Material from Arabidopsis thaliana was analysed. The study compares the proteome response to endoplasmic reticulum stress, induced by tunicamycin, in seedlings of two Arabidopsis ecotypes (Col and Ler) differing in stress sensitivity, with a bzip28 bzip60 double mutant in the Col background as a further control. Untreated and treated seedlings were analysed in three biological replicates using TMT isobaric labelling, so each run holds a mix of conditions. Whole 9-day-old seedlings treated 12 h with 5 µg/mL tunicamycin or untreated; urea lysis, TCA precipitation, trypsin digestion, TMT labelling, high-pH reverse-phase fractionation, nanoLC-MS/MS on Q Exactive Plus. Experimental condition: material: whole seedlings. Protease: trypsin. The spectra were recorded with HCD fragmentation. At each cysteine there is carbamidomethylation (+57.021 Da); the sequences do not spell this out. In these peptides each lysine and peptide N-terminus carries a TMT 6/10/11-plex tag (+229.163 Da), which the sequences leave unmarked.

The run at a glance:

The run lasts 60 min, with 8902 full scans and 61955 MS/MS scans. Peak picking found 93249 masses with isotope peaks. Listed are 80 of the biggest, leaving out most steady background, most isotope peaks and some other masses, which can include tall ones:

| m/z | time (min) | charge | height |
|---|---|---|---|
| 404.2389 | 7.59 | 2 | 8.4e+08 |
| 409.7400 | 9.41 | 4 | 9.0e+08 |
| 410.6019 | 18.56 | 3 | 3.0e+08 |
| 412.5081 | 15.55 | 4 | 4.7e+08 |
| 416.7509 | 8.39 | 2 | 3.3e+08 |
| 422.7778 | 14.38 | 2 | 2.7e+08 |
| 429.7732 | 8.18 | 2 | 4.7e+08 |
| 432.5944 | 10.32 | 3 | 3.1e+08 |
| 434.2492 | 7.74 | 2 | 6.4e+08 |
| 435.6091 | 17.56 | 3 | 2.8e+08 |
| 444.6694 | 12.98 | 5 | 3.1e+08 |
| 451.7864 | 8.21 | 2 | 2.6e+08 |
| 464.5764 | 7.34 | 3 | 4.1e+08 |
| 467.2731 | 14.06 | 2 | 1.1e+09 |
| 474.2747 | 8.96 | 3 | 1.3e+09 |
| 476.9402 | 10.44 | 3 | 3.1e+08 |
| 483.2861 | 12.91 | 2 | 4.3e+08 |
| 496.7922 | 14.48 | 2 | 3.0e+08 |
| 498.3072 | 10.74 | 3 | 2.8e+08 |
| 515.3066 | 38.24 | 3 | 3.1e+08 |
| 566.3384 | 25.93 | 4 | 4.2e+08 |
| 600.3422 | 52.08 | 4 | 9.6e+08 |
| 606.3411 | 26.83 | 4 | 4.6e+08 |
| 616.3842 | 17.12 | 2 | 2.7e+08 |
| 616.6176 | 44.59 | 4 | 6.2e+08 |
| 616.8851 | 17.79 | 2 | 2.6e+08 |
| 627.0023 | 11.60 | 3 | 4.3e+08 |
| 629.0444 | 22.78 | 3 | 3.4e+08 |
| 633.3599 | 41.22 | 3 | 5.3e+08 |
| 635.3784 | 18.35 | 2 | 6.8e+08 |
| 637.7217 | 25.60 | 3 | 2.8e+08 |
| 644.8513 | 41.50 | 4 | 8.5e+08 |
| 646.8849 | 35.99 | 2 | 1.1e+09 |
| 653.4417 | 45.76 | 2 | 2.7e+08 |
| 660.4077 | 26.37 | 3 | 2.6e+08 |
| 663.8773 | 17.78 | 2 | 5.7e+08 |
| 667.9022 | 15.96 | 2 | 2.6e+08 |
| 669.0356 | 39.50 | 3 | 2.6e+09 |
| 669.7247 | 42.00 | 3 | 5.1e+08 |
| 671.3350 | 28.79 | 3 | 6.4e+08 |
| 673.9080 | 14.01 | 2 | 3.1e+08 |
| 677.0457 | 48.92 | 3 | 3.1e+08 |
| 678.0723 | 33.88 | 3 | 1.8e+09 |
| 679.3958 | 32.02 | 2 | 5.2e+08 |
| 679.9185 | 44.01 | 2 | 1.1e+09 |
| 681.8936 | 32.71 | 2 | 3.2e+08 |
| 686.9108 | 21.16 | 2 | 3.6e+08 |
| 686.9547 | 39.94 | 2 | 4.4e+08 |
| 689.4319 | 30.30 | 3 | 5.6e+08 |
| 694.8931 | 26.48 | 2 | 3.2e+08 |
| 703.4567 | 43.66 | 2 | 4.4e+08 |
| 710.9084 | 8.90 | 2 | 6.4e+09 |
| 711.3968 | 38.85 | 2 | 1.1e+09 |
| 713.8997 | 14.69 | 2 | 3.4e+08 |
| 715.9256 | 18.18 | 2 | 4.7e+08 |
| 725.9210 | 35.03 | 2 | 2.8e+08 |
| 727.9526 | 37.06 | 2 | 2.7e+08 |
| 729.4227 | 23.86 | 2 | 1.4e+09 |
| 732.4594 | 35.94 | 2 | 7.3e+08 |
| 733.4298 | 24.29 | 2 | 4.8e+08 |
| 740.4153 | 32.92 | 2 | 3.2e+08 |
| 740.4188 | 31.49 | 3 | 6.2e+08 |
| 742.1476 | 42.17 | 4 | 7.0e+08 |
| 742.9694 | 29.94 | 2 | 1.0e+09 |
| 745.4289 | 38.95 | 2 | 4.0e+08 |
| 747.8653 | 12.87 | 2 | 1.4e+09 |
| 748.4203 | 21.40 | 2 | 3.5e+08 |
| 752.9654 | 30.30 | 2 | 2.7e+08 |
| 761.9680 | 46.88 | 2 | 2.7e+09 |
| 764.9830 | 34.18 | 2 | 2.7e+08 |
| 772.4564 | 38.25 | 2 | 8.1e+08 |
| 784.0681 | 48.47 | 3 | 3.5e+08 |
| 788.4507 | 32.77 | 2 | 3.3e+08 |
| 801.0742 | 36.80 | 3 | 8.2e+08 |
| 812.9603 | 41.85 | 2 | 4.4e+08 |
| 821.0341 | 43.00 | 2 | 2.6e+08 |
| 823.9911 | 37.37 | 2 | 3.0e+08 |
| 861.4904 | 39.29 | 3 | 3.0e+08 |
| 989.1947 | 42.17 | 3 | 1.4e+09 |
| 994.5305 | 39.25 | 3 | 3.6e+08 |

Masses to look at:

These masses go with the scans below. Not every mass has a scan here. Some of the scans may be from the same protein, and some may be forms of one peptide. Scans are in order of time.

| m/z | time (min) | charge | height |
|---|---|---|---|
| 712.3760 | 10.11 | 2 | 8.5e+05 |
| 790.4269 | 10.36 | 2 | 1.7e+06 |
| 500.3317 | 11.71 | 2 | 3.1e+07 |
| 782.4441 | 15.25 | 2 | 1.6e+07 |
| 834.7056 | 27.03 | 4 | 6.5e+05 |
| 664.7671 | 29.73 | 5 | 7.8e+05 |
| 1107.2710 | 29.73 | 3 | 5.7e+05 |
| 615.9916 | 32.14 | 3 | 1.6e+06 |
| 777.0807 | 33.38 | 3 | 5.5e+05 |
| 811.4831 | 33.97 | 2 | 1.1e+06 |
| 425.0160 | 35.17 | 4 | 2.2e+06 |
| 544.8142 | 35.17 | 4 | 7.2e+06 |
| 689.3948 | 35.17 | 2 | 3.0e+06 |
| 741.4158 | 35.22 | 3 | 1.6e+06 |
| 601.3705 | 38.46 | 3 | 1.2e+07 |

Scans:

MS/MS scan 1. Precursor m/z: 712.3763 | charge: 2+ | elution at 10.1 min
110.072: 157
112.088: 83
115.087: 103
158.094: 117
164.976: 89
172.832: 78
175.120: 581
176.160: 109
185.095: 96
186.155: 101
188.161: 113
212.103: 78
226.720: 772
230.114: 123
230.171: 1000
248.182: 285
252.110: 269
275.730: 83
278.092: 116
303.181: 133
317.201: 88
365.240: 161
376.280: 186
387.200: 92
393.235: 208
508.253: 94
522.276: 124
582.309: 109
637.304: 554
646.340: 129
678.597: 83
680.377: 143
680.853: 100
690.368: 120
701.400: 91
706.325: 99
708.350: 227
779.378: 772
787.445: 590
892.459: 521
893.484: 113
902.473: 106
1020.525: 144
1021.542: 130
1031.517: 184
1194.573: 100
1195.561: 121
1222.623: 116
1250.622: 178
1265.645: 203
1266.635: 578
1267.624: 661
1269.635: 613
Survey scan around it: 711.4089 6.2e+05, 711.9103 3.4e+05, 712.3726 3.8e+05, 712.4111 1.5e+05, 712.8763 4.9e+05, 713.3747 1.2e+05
Leading candidate: YEDAALQTQR
How sure: 0.99
Explained peaks:
Imm-R-NH3 112.088
y1-NH3 158.094
y1 175.120
whole tag 230.171
y2 303.181
a1 365.240
y3-NH3 387.200
b1 393.235
b2 522.276
b3 637.304
b4 708.350
b5 779.378
y7 787.445
b6 892.459
y8 902.473
b7 1020.525
b7 13C 1021.542
y9 1031.517

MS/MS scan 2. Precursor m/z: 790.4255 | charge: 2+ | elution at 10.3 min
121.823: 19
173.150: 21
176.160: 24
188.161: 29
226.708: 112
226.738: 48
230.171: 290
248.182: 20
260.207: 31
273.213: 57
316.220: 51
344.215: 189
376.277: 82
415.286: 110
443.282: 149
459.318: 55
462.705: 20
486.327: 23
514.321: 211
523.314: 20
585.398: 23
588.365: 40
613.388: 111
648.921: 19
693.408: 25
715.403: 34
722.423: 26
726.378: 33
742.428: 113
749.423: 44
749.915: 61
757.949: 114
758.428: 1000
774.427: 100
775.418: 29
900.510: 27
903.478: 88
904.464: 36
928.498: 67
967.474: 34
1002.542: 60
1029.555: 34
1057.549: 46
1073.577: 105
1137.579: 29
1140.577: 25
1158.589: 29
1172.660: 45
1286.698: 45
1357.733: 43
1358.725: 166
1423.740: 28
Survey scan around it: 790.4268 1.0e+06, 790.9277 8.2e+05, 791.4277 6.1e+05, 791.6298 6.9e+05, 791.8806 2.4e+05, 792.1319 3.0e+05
Leading candidate: NVAVEGEEM[+15.9949]K
How sure: 0.90
Explained peaks:
whole tag 230.171
a1 316.220
b1 344.215
y1 376.277
a2 415.286
b2 443.282
y2-CH4SO 459.318
a3 486.327
b3 514.321
y2 523.314
a4 585.398
y3-CH4SO 588.365
b4 613.388
b5 742.428
parent-CH4SO++ 758.428
y5-CH4SO 774.427
y5-CH4SO 13C 775.418
a7 900.510
y6-CH4SO 903.478
b7 928.498
y6 967.474
y7-CH4SO 1002.542
a8 1029.555
b8 1057.549
y8-CH4SO 1073.577
y8 1137.579
b9-CH4SO 1140.577

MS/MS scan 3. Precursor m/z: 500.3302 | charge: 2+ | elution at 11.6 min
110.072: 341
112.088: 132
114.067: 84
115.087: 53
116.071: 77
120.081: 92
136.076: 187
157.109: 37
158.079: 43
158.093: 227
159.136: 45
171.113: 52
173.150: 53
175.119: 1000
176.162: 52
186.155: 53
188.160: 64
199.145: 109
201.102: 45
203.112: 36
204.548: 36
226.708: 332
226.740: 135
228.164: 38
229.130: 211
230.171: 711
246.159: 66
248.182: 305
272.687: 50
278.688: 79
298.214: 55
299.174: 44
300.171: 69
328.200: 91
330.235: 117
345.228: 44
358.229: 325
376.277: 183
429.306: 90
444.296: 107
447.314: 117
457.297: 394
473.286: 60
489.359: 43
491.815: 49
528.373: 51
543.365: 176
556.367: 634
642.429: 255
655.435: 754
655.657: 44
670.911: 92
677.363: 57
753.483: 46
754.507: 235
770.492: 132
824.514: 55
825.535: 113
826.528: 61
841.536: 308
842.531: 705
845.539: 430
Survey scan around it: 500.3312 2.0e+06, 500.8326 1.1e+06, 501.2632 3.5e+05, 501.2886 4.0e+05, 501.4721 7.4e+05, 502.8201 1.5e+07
Leading candidate: QVVVVAR
How sure: 0.90
Explained peaks:
Imm-R-NH3 112.088
y1-H2O 157.109
y1-NH3 158.093
internal-VA 171.113
y1 175.119
internal-VV 199.145
y2-NH3 229.130
whole tag 230.171
y2 246.159
internal-VVV 298.214
y3-NH3 328.200
a1 330.235
y3 345.228
b1 358.229
a2 429.306
y4 444.296
b2 457.297
parent-NH3++ 491.815
a3 528.373
y5 543.365
b3 556.367
y6 642.429
b4 655.435
b5 754.507
b6 825.535
b6 13C 826.528

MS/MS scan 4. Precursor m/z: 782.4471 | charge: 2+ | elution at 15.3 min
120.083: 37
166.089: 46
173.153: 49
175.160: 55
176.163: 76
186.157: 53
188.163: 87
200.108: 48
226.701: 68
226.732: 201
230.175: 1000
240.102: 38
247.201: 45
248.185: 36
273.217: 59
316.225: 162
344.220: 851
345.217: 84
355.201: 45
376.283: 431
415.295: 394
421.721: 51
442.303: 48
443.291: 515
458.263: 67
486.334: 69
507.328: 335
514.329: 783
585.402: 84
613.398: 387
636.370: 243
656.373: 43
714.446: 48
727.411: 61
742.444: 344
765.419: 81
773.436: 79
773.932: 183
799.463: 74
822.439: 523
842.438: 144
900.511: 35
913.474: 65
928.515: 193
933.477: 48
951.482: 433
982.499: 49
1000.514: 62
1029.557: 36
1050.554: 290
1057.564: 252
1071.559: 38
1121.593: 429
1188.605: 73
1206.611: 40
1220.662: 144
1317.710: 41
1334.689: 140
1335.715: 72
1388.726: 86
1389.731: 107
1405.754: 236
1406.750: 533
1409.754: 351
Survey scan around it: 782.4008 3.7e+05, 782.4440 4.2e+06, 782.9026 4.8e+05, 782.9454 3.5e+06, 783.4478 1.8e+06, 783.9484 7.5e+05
Against scan 2, the neutral mass is about 15.96 Da lighter. Shared peaks include that scan's b1, b2, b3, b4, b5, b7, b8 and y1.
Leading candidate: NVAVEGEEMK
How sure: 0.99
Explained peaks:
whole tag 230.175
a1 316.225
b1 344.220
b1 13C 345.217
y1 376.283
a2 415.295
b2 443.291
a3 486.334
y2 507.328
b3 514.329
a4 585.402
b4 613.398
y3 636.370
a5 714.446
b5 742.444
y4 765.419
parent-H2O++ 773.436
parent-NH3++ 773.932
b6 799.463
y5 822.439
a7 900.511
b7 928.515
y6-H2O 933.477
y6 951.482
a8 1029.557
y7 1050.554
b8 1057.564
y8 1121.593
b9 1188.605
y9 1220.662

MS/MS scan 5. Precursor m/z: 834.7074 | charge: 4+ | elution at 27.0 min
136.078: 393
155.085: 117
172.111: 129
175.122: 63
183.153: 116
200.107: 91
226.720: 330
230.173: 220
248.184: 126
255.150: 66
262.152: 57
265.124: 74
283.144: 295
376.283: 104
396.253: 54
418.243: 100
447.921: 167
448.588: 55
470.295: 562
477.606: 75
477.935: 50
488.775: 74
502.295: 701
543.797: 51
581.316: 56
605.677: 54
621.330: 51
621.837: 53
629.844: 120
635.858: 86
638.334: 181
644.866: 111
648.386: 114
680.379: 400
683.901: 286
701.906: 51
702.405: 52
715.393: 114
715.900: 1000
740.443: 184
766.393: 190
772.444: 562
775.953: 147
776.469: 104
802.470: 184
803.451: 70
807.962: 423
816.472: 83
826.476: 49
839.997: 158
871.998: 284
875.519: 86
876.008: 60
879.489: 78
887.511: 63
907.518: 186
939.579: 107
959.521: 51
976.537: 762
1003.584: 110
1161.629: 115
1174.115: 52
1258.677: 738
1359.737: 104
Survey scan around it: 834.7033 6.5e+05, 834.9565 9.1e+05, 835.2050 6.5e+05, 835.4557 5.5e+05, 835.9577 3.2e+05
Leading candidate: M[+15.9949]GKPDPSTAALAQAYTPGQPIQGYGVSR
How sure: 0.99
Explained peaks:
Imm-Y 136.078
internal-PG 155.085
y3-H2O++ 172.111
y1 175.122
internal-AQ 200.107
whole tag 230.173
y2 262.152
internal-YT 265.124
internal-PGQ 283.144
b3++ 396.253
y4 418.243
y9++ 488.775
b5++ 502.295
y10-H2O++ 543.797
y5 581.316
y12-NH3++ 621.330
y12-NH3++ 13C 621.837
y12++ 629.844
b8-H2O++ 635.858
y6 638.334
b8++ 644.866
b9++ 680.379
b10++ 715.900
y7 766.393
b11++ 772.444
b12++ 807.962
b13++ 871.998
y8 879.489
b14++ 907.518
b5-CH4SO 939.579
y9-NH3 959.521
y9 976.537
b5 1003.584
y11 1161.629
y12 1258.677
b9 1359.737

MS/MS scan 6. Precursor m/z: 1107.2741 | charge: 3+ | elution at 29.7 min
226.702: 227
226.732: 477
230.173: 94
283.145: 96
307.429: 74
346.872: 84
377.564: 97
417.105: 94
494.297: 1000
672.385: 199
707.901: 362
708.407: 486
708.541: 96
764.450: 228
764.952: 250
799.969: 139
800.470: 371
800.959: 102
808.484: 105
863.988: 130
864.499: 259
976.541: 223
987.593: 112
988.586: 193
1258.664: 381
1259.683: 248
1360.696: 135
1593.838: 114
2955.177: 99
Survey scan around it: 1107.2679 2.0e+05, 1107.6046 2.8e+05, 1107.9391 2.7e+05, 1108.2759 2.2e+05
Relative to scan 5, the neutral mass is about 16.00 Da lighter. The peaks in common include scan 5's y9 and y12. Moved by the same mass, divided by the ion's charge: scan 5's b5 to 987.593, b5++ to 494.297, b9++ to 672.385, b10++ to 707.901, b11++ to 764.450.
Leading candidate: MGKPDPSTAALAQAYTPGQPIQGYGVSR
How sure: 0.90
Explained peaks:
whole tag 230.173
internal-PGQ 283.145
b5++ 494.297
b9++ 672.385
b10++ 707.901
b10++ 13C 708.407
b11++ 764.450
b11++ 13C 764.952
b12++ 799.969
b13++ 863.988
b13++ 13C 864.499
y9 976.541
b5 987.593
y12 1258.664
y12 13C 1259.683
y15 1593.838

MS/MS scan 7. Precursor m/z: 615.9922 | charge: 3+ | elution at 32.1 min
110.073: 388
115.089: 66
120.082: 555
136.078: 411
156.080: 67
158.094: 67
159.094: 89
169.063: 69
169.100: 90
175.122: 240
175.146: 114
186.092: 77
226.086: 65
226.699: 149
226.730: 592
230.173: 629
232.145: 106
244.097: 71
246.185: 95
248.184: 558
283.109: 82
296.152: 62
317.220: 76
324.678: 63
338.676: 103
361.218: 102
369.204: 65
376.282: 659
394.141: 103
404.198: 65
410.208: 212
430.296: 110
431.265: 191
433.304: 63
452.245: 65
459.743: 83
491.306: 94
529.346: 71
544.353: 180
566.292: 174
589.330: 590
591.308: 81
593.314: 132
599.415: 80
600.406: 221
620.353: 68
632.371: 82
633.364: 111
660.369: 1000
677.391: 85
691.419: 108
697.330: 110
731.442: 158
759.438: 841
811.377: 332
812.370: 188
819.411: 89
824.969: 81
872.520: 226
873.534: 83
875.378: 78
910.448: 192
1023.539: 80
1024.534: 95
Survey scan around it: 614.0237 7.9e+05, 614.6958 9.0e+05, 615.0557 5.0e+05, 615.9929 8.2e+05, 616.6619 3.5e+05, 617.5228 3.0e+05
Leading candidate: MLDAVLVNM[+15.9949]NMHGR
How sure: 0.60
Other contenders: MLDAVLVNMNM[+15.9949]HGR (0.40)
Explained peaks under the best match:
Imm-H 110.073
y1-NH3 158.094
y1 175.122
whole tag 230.173
y2 232.145
b1 361.218
y3 369.204
b3 589.330
a4 632.371
b4 660.369
y6-CH4SO 697.330
a5 731.442
b5 759.438
y7-CH4SO 811.377
y7-CH4SO 13C 812.370
b6 872.520
b6 13C 873.534
y7 875.378
y8-CH4SO 910.448
y9-CH4SO 1023.539
y9-CH4SO 13C 1024.534

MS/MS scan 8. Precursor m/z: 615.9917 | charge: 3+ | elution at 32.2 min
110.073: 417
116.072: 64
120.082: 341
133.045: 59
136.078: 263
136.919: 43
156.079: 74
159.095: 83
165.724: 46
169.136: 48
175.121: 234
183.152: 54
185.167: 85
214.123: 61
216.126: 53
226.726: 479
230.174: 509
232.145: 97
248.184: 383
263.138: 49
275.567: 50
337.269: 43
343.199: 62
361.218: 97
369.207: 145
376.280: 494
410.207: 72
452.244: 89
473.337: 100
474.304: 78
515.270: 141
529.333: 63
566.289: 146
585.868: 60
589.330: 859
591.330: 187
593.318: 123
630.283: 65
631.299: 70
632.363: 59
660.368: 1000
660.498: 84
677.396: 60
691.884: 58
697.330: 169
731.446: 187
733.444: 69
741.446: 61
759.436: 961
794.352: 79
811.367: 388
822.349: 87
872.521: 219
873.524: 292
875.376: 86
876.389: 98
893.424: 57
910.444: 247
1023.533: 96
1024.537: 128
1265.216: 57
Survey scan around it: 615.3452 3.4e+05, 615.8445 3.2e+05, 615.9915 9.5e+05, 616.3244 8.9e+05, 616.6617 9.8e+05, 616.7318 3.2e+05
Leading candidate: MLDAVLVNMNM[+15.9949]HGR
How sure: 0.75
Other contenders: MLDAVLVNM[+15.9949]NMHGR (0.20)
Explained peaks under the best match:
Imm-H 110.073
y1 175.121
whole tag 230.174
y2 232.145
b1 361.218
y3 369.207
y4-CH4SO 452.244
b2 474.304
y5-CH4SO 566.289
b3 589.330
y5 630.283
b4 660.368
y6-CH4SO 697.330
a5 731.446
b5 759.436
y7-CH4SO 811.367
b6 872.521
y7 875.376
y8-CH4SO 910.444
y9-CH4SO 1023.533

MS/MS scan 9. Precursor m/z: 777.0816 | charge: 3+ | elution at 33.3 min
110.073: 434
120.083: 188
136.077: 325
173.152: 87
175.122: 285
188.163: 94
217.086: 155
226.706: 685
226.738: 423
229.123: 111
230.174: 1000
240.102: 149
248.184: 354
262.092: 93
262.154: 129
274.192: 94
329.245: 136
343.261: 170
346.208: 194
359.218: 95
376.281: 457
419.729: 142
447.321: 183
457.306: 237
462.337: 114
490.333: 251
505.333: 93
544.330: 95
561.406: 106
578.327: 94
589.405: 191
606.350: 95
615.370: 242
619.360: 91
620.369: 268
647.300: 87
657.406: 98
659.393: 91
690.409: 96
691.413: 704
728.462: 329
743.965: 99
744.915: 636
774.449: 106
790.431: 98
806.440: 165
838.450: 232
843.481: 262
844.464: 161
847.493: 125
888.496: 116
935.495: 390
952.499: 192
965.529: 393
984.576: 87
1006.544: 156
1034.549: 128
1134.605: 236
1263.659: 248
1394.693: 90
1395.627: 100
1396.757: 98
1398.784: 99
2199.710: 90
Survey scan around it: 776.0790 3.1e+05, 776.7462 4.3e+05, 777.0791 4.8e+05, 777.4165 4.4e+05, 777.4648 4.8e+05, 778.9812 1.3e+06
Leading candidate: unassigned

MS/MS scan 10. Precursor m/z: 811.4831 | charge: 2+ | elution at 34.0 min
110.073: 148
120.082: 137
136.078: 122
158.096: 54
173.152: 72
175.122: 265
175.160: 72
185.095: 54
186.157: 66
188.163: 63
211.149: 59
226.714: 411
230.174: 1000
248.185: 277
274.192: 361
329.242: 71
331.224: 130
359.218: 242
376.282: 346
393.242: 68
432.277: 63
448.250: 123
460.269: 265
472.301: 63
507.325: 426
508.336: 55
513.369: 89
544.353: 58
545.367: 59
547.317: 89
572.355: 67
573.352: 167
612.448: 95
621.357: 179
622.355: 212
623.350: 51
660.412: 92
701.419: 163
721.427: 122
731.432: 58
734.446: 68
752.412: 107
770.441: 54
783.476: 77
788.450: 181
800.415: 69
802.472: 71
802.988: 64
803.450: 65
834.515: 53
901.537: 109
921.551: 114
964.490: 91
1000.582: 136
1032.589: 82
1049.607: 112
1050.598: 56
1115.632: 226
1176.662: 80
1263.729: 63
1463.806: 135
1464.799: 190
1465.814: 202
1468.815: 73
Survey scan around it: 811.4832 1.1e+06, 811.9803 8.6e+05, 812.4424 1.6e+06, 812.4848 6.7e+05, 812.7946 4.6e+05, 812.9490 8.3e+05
Leading candidate: ETIQSLVDMK
How sure: 0.99
Explained peaks:
whole tag 230.174
a1 331.224
b1 359.218
y1 376.282
a2 432.277
b2 460.269
y2 507.325
y2 13C 508.336
a3 545.367
b3 573.352
y3 622.355
y3 13C 623.350
b4 701.419
y4 721.427
b5-H2O 770.441
b5 788.450
parent-H2O++ 802.472
y5 834.515
b6 901.537
y6 921.551
y7-NH3 1032.589
y7 1049.607
y7 13C 1050.598
b8 1115.632
y9 1263.729

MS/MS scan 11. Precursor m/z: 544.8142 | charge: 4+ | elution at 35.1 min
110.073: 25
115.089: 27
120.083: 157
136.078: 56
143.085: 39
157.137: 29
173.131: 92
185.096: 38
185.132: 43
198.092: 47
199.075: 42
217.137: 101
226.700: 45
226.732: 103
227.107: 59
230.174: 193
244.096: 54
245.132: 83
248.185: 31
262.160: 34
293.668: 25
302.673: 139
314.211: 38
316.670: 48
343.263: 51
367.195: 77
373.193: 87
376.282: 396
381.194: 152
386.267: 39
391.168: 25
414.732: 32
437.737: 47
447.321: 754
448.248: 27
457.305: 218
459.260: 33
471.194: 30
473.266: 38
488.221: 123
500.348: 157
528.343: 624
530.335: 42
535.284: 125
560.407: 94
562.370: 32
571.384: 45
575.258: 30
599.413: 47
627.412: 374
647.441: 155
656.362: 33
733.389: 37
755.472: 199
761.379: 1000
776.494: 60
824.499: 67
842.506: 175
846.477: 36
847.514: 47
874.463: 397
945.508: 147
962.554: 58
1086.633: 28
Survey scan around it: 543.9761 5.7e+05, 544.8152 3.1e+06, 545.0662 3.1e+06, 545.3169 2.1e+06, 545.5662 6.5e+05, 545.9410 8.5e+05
Leading candidate: LNAVQSPFQDAESIAK
How sure: 0.99
Explained peaks:
Imm-F 120.083
internal-IA-CO 157.137
internal-SP 185.096
internal-IA 185.132
internal-PF-CO 217.137
whole tag 230.174
internal-QD 244.096
internal-PF 245.132
b1 343.263
internal-PFQ 373.193
y1 376.282
internal-FQD 391.168
y2 447.321
b2 457.305
y7-NH3++ 473.266
internal-PFQD 488.221
a3 500.348
b3 528.343
y3 560.407
a4 599.413
b4 627.412
y4 647.441
b5 755.472
b6-H2O 824.499
b6 842.506
y6 847.514
y7 962.554
b8 1086.633

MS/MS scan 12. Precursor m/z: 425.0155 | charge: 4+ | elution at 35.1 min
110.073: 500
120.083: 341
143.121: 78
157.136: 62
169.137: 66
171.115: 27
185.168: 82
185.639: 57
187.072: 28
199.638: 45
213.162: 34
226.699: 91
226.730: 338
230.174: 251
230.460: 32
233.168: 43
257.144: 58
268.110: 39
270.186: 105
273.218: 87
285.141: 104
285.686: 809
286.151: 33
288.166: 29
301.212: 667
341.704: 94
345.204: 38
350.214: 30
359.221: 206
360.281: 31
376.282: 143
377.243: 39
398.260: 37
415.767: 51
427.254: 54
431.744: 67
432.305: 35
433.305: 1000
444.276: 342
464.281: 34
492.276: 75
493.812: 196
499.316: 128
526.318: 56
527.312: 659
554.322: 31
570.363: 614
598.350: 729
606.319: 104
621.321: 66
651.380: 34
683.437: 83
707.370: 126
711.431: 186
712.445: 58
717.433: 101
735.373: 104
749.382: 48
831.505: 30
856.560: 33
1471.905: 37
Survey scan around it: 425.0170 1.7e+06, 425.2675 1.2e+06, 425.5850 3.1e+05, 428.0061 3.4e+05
Leading candidate: APEALVGLFHGK
How sure: 0.99
Explained peaks:
Imm-H 110.073
Imm-F 120.083
internal-GL-CO 143.121
internal-GL 171.115
internal-LV-CO 185.168
internal-LV 213.162
whole tag 230.174
internal-FH-CO 257.144
internal-LVG 270.186
a1 273.218
internal-FH 285.141
y3++ 285.686
b1 301.212
y4++ 359.221
y1 376.282
y5++ 415.767
y2 433.305
y6++ 444.276
y7++ 493.812
a3 499.316
b3 527.312
y3 570.363
b4 598.350
a5 683.437
b5 711.431
b5 13C 712.445
y4 717.433

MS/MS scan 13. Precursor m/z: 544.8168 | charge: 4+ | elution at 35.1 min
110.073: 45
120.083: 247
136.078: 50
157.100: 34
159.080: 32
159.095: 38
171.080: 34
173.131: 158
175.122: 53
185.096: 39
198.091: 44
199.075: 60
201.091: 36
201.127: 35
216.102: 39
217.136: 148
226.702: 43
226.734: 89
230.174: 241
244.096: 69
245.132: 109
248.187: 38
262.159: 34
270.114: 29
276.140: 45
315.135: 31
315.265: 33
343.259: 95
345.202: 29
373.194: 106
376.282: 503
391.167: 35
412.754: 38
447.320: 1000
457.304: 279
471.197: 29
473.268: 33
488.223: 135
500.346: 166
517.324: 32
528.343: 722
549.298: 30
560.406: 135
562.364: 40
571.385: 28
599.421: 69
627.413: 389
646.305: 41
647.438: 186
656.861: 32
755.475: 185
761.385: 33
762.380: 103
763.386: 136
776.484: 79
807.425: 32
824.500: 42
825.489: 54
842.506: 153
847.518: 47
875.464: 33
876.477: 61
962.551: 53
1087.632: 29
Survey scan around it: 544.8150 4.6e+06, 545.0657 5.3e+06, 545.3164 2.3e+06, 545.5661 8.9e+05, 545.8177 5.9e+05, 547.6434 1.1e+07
Same precursor as scan 11 and at about the same time. Shared peaks include that scan's b5, b6, y1, y2, y3, y4, y6 and y7.
Leading candidate: LNAVQSPFQDAESIAK
How sure: 0.99
Explained peaks:
Imm-F 120.083
internal-SP-CO 157.100
internal-SI-CO 173.131
internal-SP 185.096
internal-QS-H2O 198.091
internal-AE 201.091
internal-SI 201.127
internal-QS 216.102
internal-PF-CO 217.136
whole tag 230.174
internal-QD 244.096
internal-PF 245.132
internal-FQ 276.140
internal-QDA 315.135
a1 315.265
b1 343.259
internal-PFQ 373.194
y1 376.282
internal-FQD 391.167
y2 447.320
b2 457.304
y7-NH3++ 473.268
internal-PFQD 488.223
a3 500.346
b3 528.343
y3 560.406
a4 599.421
b4 627.413
y4 647.438
b5 755.475
y5 776.484
b6-H2O 824.500
b6 842.506
y6 847.518
y7 962.551

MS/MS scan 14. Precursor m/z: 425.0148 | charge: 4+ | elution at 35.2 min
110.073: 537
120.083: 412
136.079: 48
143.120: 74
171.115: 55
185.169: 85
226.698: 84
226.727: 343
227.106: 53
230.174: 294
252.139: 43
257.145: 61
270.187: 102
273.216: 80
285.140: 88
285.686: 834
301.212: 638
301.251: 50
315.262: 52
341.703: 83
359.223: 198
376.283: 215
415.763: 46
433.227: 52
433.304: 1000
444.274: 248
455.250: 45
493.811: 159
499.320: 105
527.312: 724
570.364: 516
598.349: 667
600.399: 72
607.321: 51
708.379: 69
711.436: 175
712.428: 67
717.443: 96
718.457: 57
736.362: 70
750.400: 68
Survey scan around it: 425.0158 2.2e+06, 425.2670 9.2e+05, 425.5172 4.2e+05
The same precursor as scan 12 and at about the same time. Shared peaks include scan 12's y2, y3, y3++, y4, y4++, y5++, y6++ and y7++.
Leading candidate: APEALVGLFHGK
How sure: 0.99
Explained peaks:
Imm-H 110.073
Imm-F 120.083
internal-GL-CO 143.120
internal-GL 171.115
internal-PE 227.106
whole tag 230.174
internal-FH-CO 257.145
internal-LVG 270.187
a1 273.216
internal-FH 285.140
y3++ 285.686
b1 301.212
y4++ 359.223
y1 376.283
y5++ 415.763
y2 433.304
y6++ 444.274
internal-GLFH 455.250
y7++ 493.811
a3 499.320
b3 527.312
y3 570.364
b4 598.349
b5 711.436
b5 13C 712.428
y4 717.443
y4 13C 718.457

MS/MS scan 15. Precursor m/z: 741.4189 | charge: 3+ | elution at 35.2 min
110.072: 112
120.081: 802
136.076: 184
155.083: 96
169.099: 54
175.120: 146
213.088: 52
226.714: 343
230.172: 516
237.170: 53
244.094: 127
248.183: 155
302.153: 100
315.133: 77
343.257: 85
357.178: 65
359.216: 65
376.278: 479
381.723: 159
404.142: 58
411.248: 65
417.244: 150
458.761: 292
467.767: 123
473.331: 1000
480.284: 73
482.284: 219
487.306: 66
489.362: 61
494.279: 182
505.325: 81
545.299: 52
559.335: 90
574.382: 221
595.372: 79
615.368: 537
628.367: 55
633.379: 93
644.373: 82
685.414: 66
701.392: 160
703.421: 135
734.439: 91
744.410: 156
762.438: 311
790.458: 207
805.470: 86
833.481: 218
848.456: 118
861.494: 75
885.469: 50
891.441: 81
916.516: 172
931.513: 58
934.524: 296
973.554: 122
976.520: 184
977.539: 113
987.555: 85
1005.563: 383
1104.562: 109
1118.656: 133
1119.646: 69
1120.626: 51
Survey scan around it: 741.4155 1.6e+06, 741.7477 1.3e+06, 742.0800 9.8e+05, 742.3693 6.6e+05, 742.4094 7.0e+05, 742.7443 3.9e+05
Leading candidate: LGSQFATAIQN[+0.9840]ASETPK
How sure: 0.85
Explained peaks:
Imm-F 120.081
whole tag 230.172
y2++ 237.170
internal-QN[+0.9840] 244.094
internal-QN[+0.9840]A 315.133
b1 343.257
internal-IQN[+0.9840] 357.178
y1 376.278
y2 473.331
b3 487.306
y3 574.382
b4 615.368
y4-H2O 685.414
y4 703.421
a5 734.439
b5 762.438
y5 790.458
a6 805.470
b6 833.481
y6 861.494
b7-H2O 916.516
b7 934.524
y7 976.520
y7 13C 977.539
b8-H2O 987.555
b8 1005.563
b9 1118.656
b9 13C 1119.646

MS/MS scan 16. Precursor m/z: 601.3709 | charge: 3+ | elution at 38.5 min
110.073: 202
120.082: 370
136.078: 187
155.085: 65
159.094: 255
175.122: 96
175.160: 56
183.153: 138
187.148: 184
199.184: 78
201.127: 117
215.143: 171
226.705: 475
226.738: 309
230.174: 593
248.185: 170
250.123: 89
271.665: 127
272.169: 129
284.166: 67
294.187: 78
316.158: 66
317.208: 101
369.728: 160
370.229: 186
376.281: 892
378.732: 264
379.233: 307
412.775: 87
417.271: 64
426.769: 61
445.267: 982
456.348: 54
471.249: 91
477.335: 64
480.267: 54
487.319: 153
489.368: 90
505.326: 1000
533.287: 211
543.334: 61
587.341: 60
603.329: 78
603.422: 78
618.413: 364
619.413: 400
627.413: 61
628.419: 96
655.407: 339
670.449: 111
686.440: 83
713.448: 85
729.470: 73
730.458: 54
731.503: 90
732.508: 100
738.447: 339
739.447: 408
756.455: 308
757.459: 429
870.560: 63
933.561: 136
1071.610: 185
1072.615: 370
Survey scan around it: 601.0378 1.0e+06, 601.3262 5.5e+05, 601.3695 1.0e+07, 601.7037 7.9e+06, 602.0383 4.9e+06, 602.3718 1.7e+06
Leading candidate: SQPLTISDLIEK
How sure: 0.99
Explained peaks:
internal-LT-CO 187.148
internal-IS 201.127
internal-LT 215.143
whole tag 230.174
internal-ISD 316.158
b1 317.208
y1 376.281
a2 417.271
b2 445.267
internal-DLIE 471.249
y2-H2O 487.319
y2 505.326
y3 618.413
a4 627.413
b4 655.407
y4 731.503
b5-H2O 738.447
b5 756.455
y6 933.561
b8 1071.610

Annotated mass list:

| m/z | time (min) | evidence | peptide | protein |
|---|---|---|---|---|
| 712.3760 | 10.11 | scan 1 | YEDAALQTQR | ABCB25 |
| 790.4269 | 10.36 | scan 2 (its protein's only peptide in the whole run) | NVAVEGEEM[+15.9949]K | LIL3.1 (rests on one peptide) |
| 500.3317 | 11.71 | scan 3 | QVVVVAR | AER |
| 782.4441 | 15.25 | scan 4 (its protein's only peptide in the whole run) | NVAVEGEEMK | LIL3.1 (rests on one peptide) |
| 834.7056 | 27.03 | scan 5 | M[+15.9949]GKPDPSTAALAQAYTPGQPIQGYGVSR | AER |
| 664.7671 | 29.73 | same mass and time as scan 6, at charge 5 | MGKPDPSTAALAQAYTPGQPIQGYGVSR | AER |
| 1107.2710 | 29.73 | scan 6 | MGKPDPSTAALAQAYTPGQPIQGYGVSR | AER |
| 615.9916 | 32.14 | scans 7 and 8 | MLDAVLVNMNM[+15.9949]HGR (site uncertain) | AER |
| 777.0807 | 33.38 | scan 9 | no label | - |
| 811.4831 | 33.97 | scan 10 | ETIQSLVDMK | ABCB25 |
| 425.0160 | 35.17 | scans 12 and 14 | APEALVGLFHGK | AER (or a close relative) |
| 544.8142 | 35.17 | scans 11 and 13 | LNAVQSPFQDAESIAK | PTAC16 |
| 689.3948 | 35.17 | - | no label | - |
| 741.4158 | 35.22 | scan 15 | LGSQFATAIQN[+0.9840]ASETPK | PTAC16 |
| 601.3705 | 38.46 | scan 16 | SQPLTISDLIEK | PTAC16 |

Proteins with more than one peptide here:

- Scans 1 and 10: 2 peptides of ABC transporter B family member 25, mitochondrial (ABCB25, Q9LVM1). These scans cover residues 372-381 and 442-451 of its 728 residues.
- Scans 3, 5, 6, 7, 8, 12 and 14: 4 peptides of NADPH-dependent oxidoreductase 2-alkenal reductase (AER, Q39172). These scans cover residues 58-85, 237-250, 322-333 and 338-344 of its 345 residues. 1 of the peptides could also come from a close relative.
- Scans 11, 13, 15 and 16: 3 peptides of Protein PLASTID TRANSCRIPTIONALLY ACTIVE 16, chloroplastic (PTAC16, Q9STF2). These scans cover residues 149-164, 237-248 and 430-446 of its 510 residues.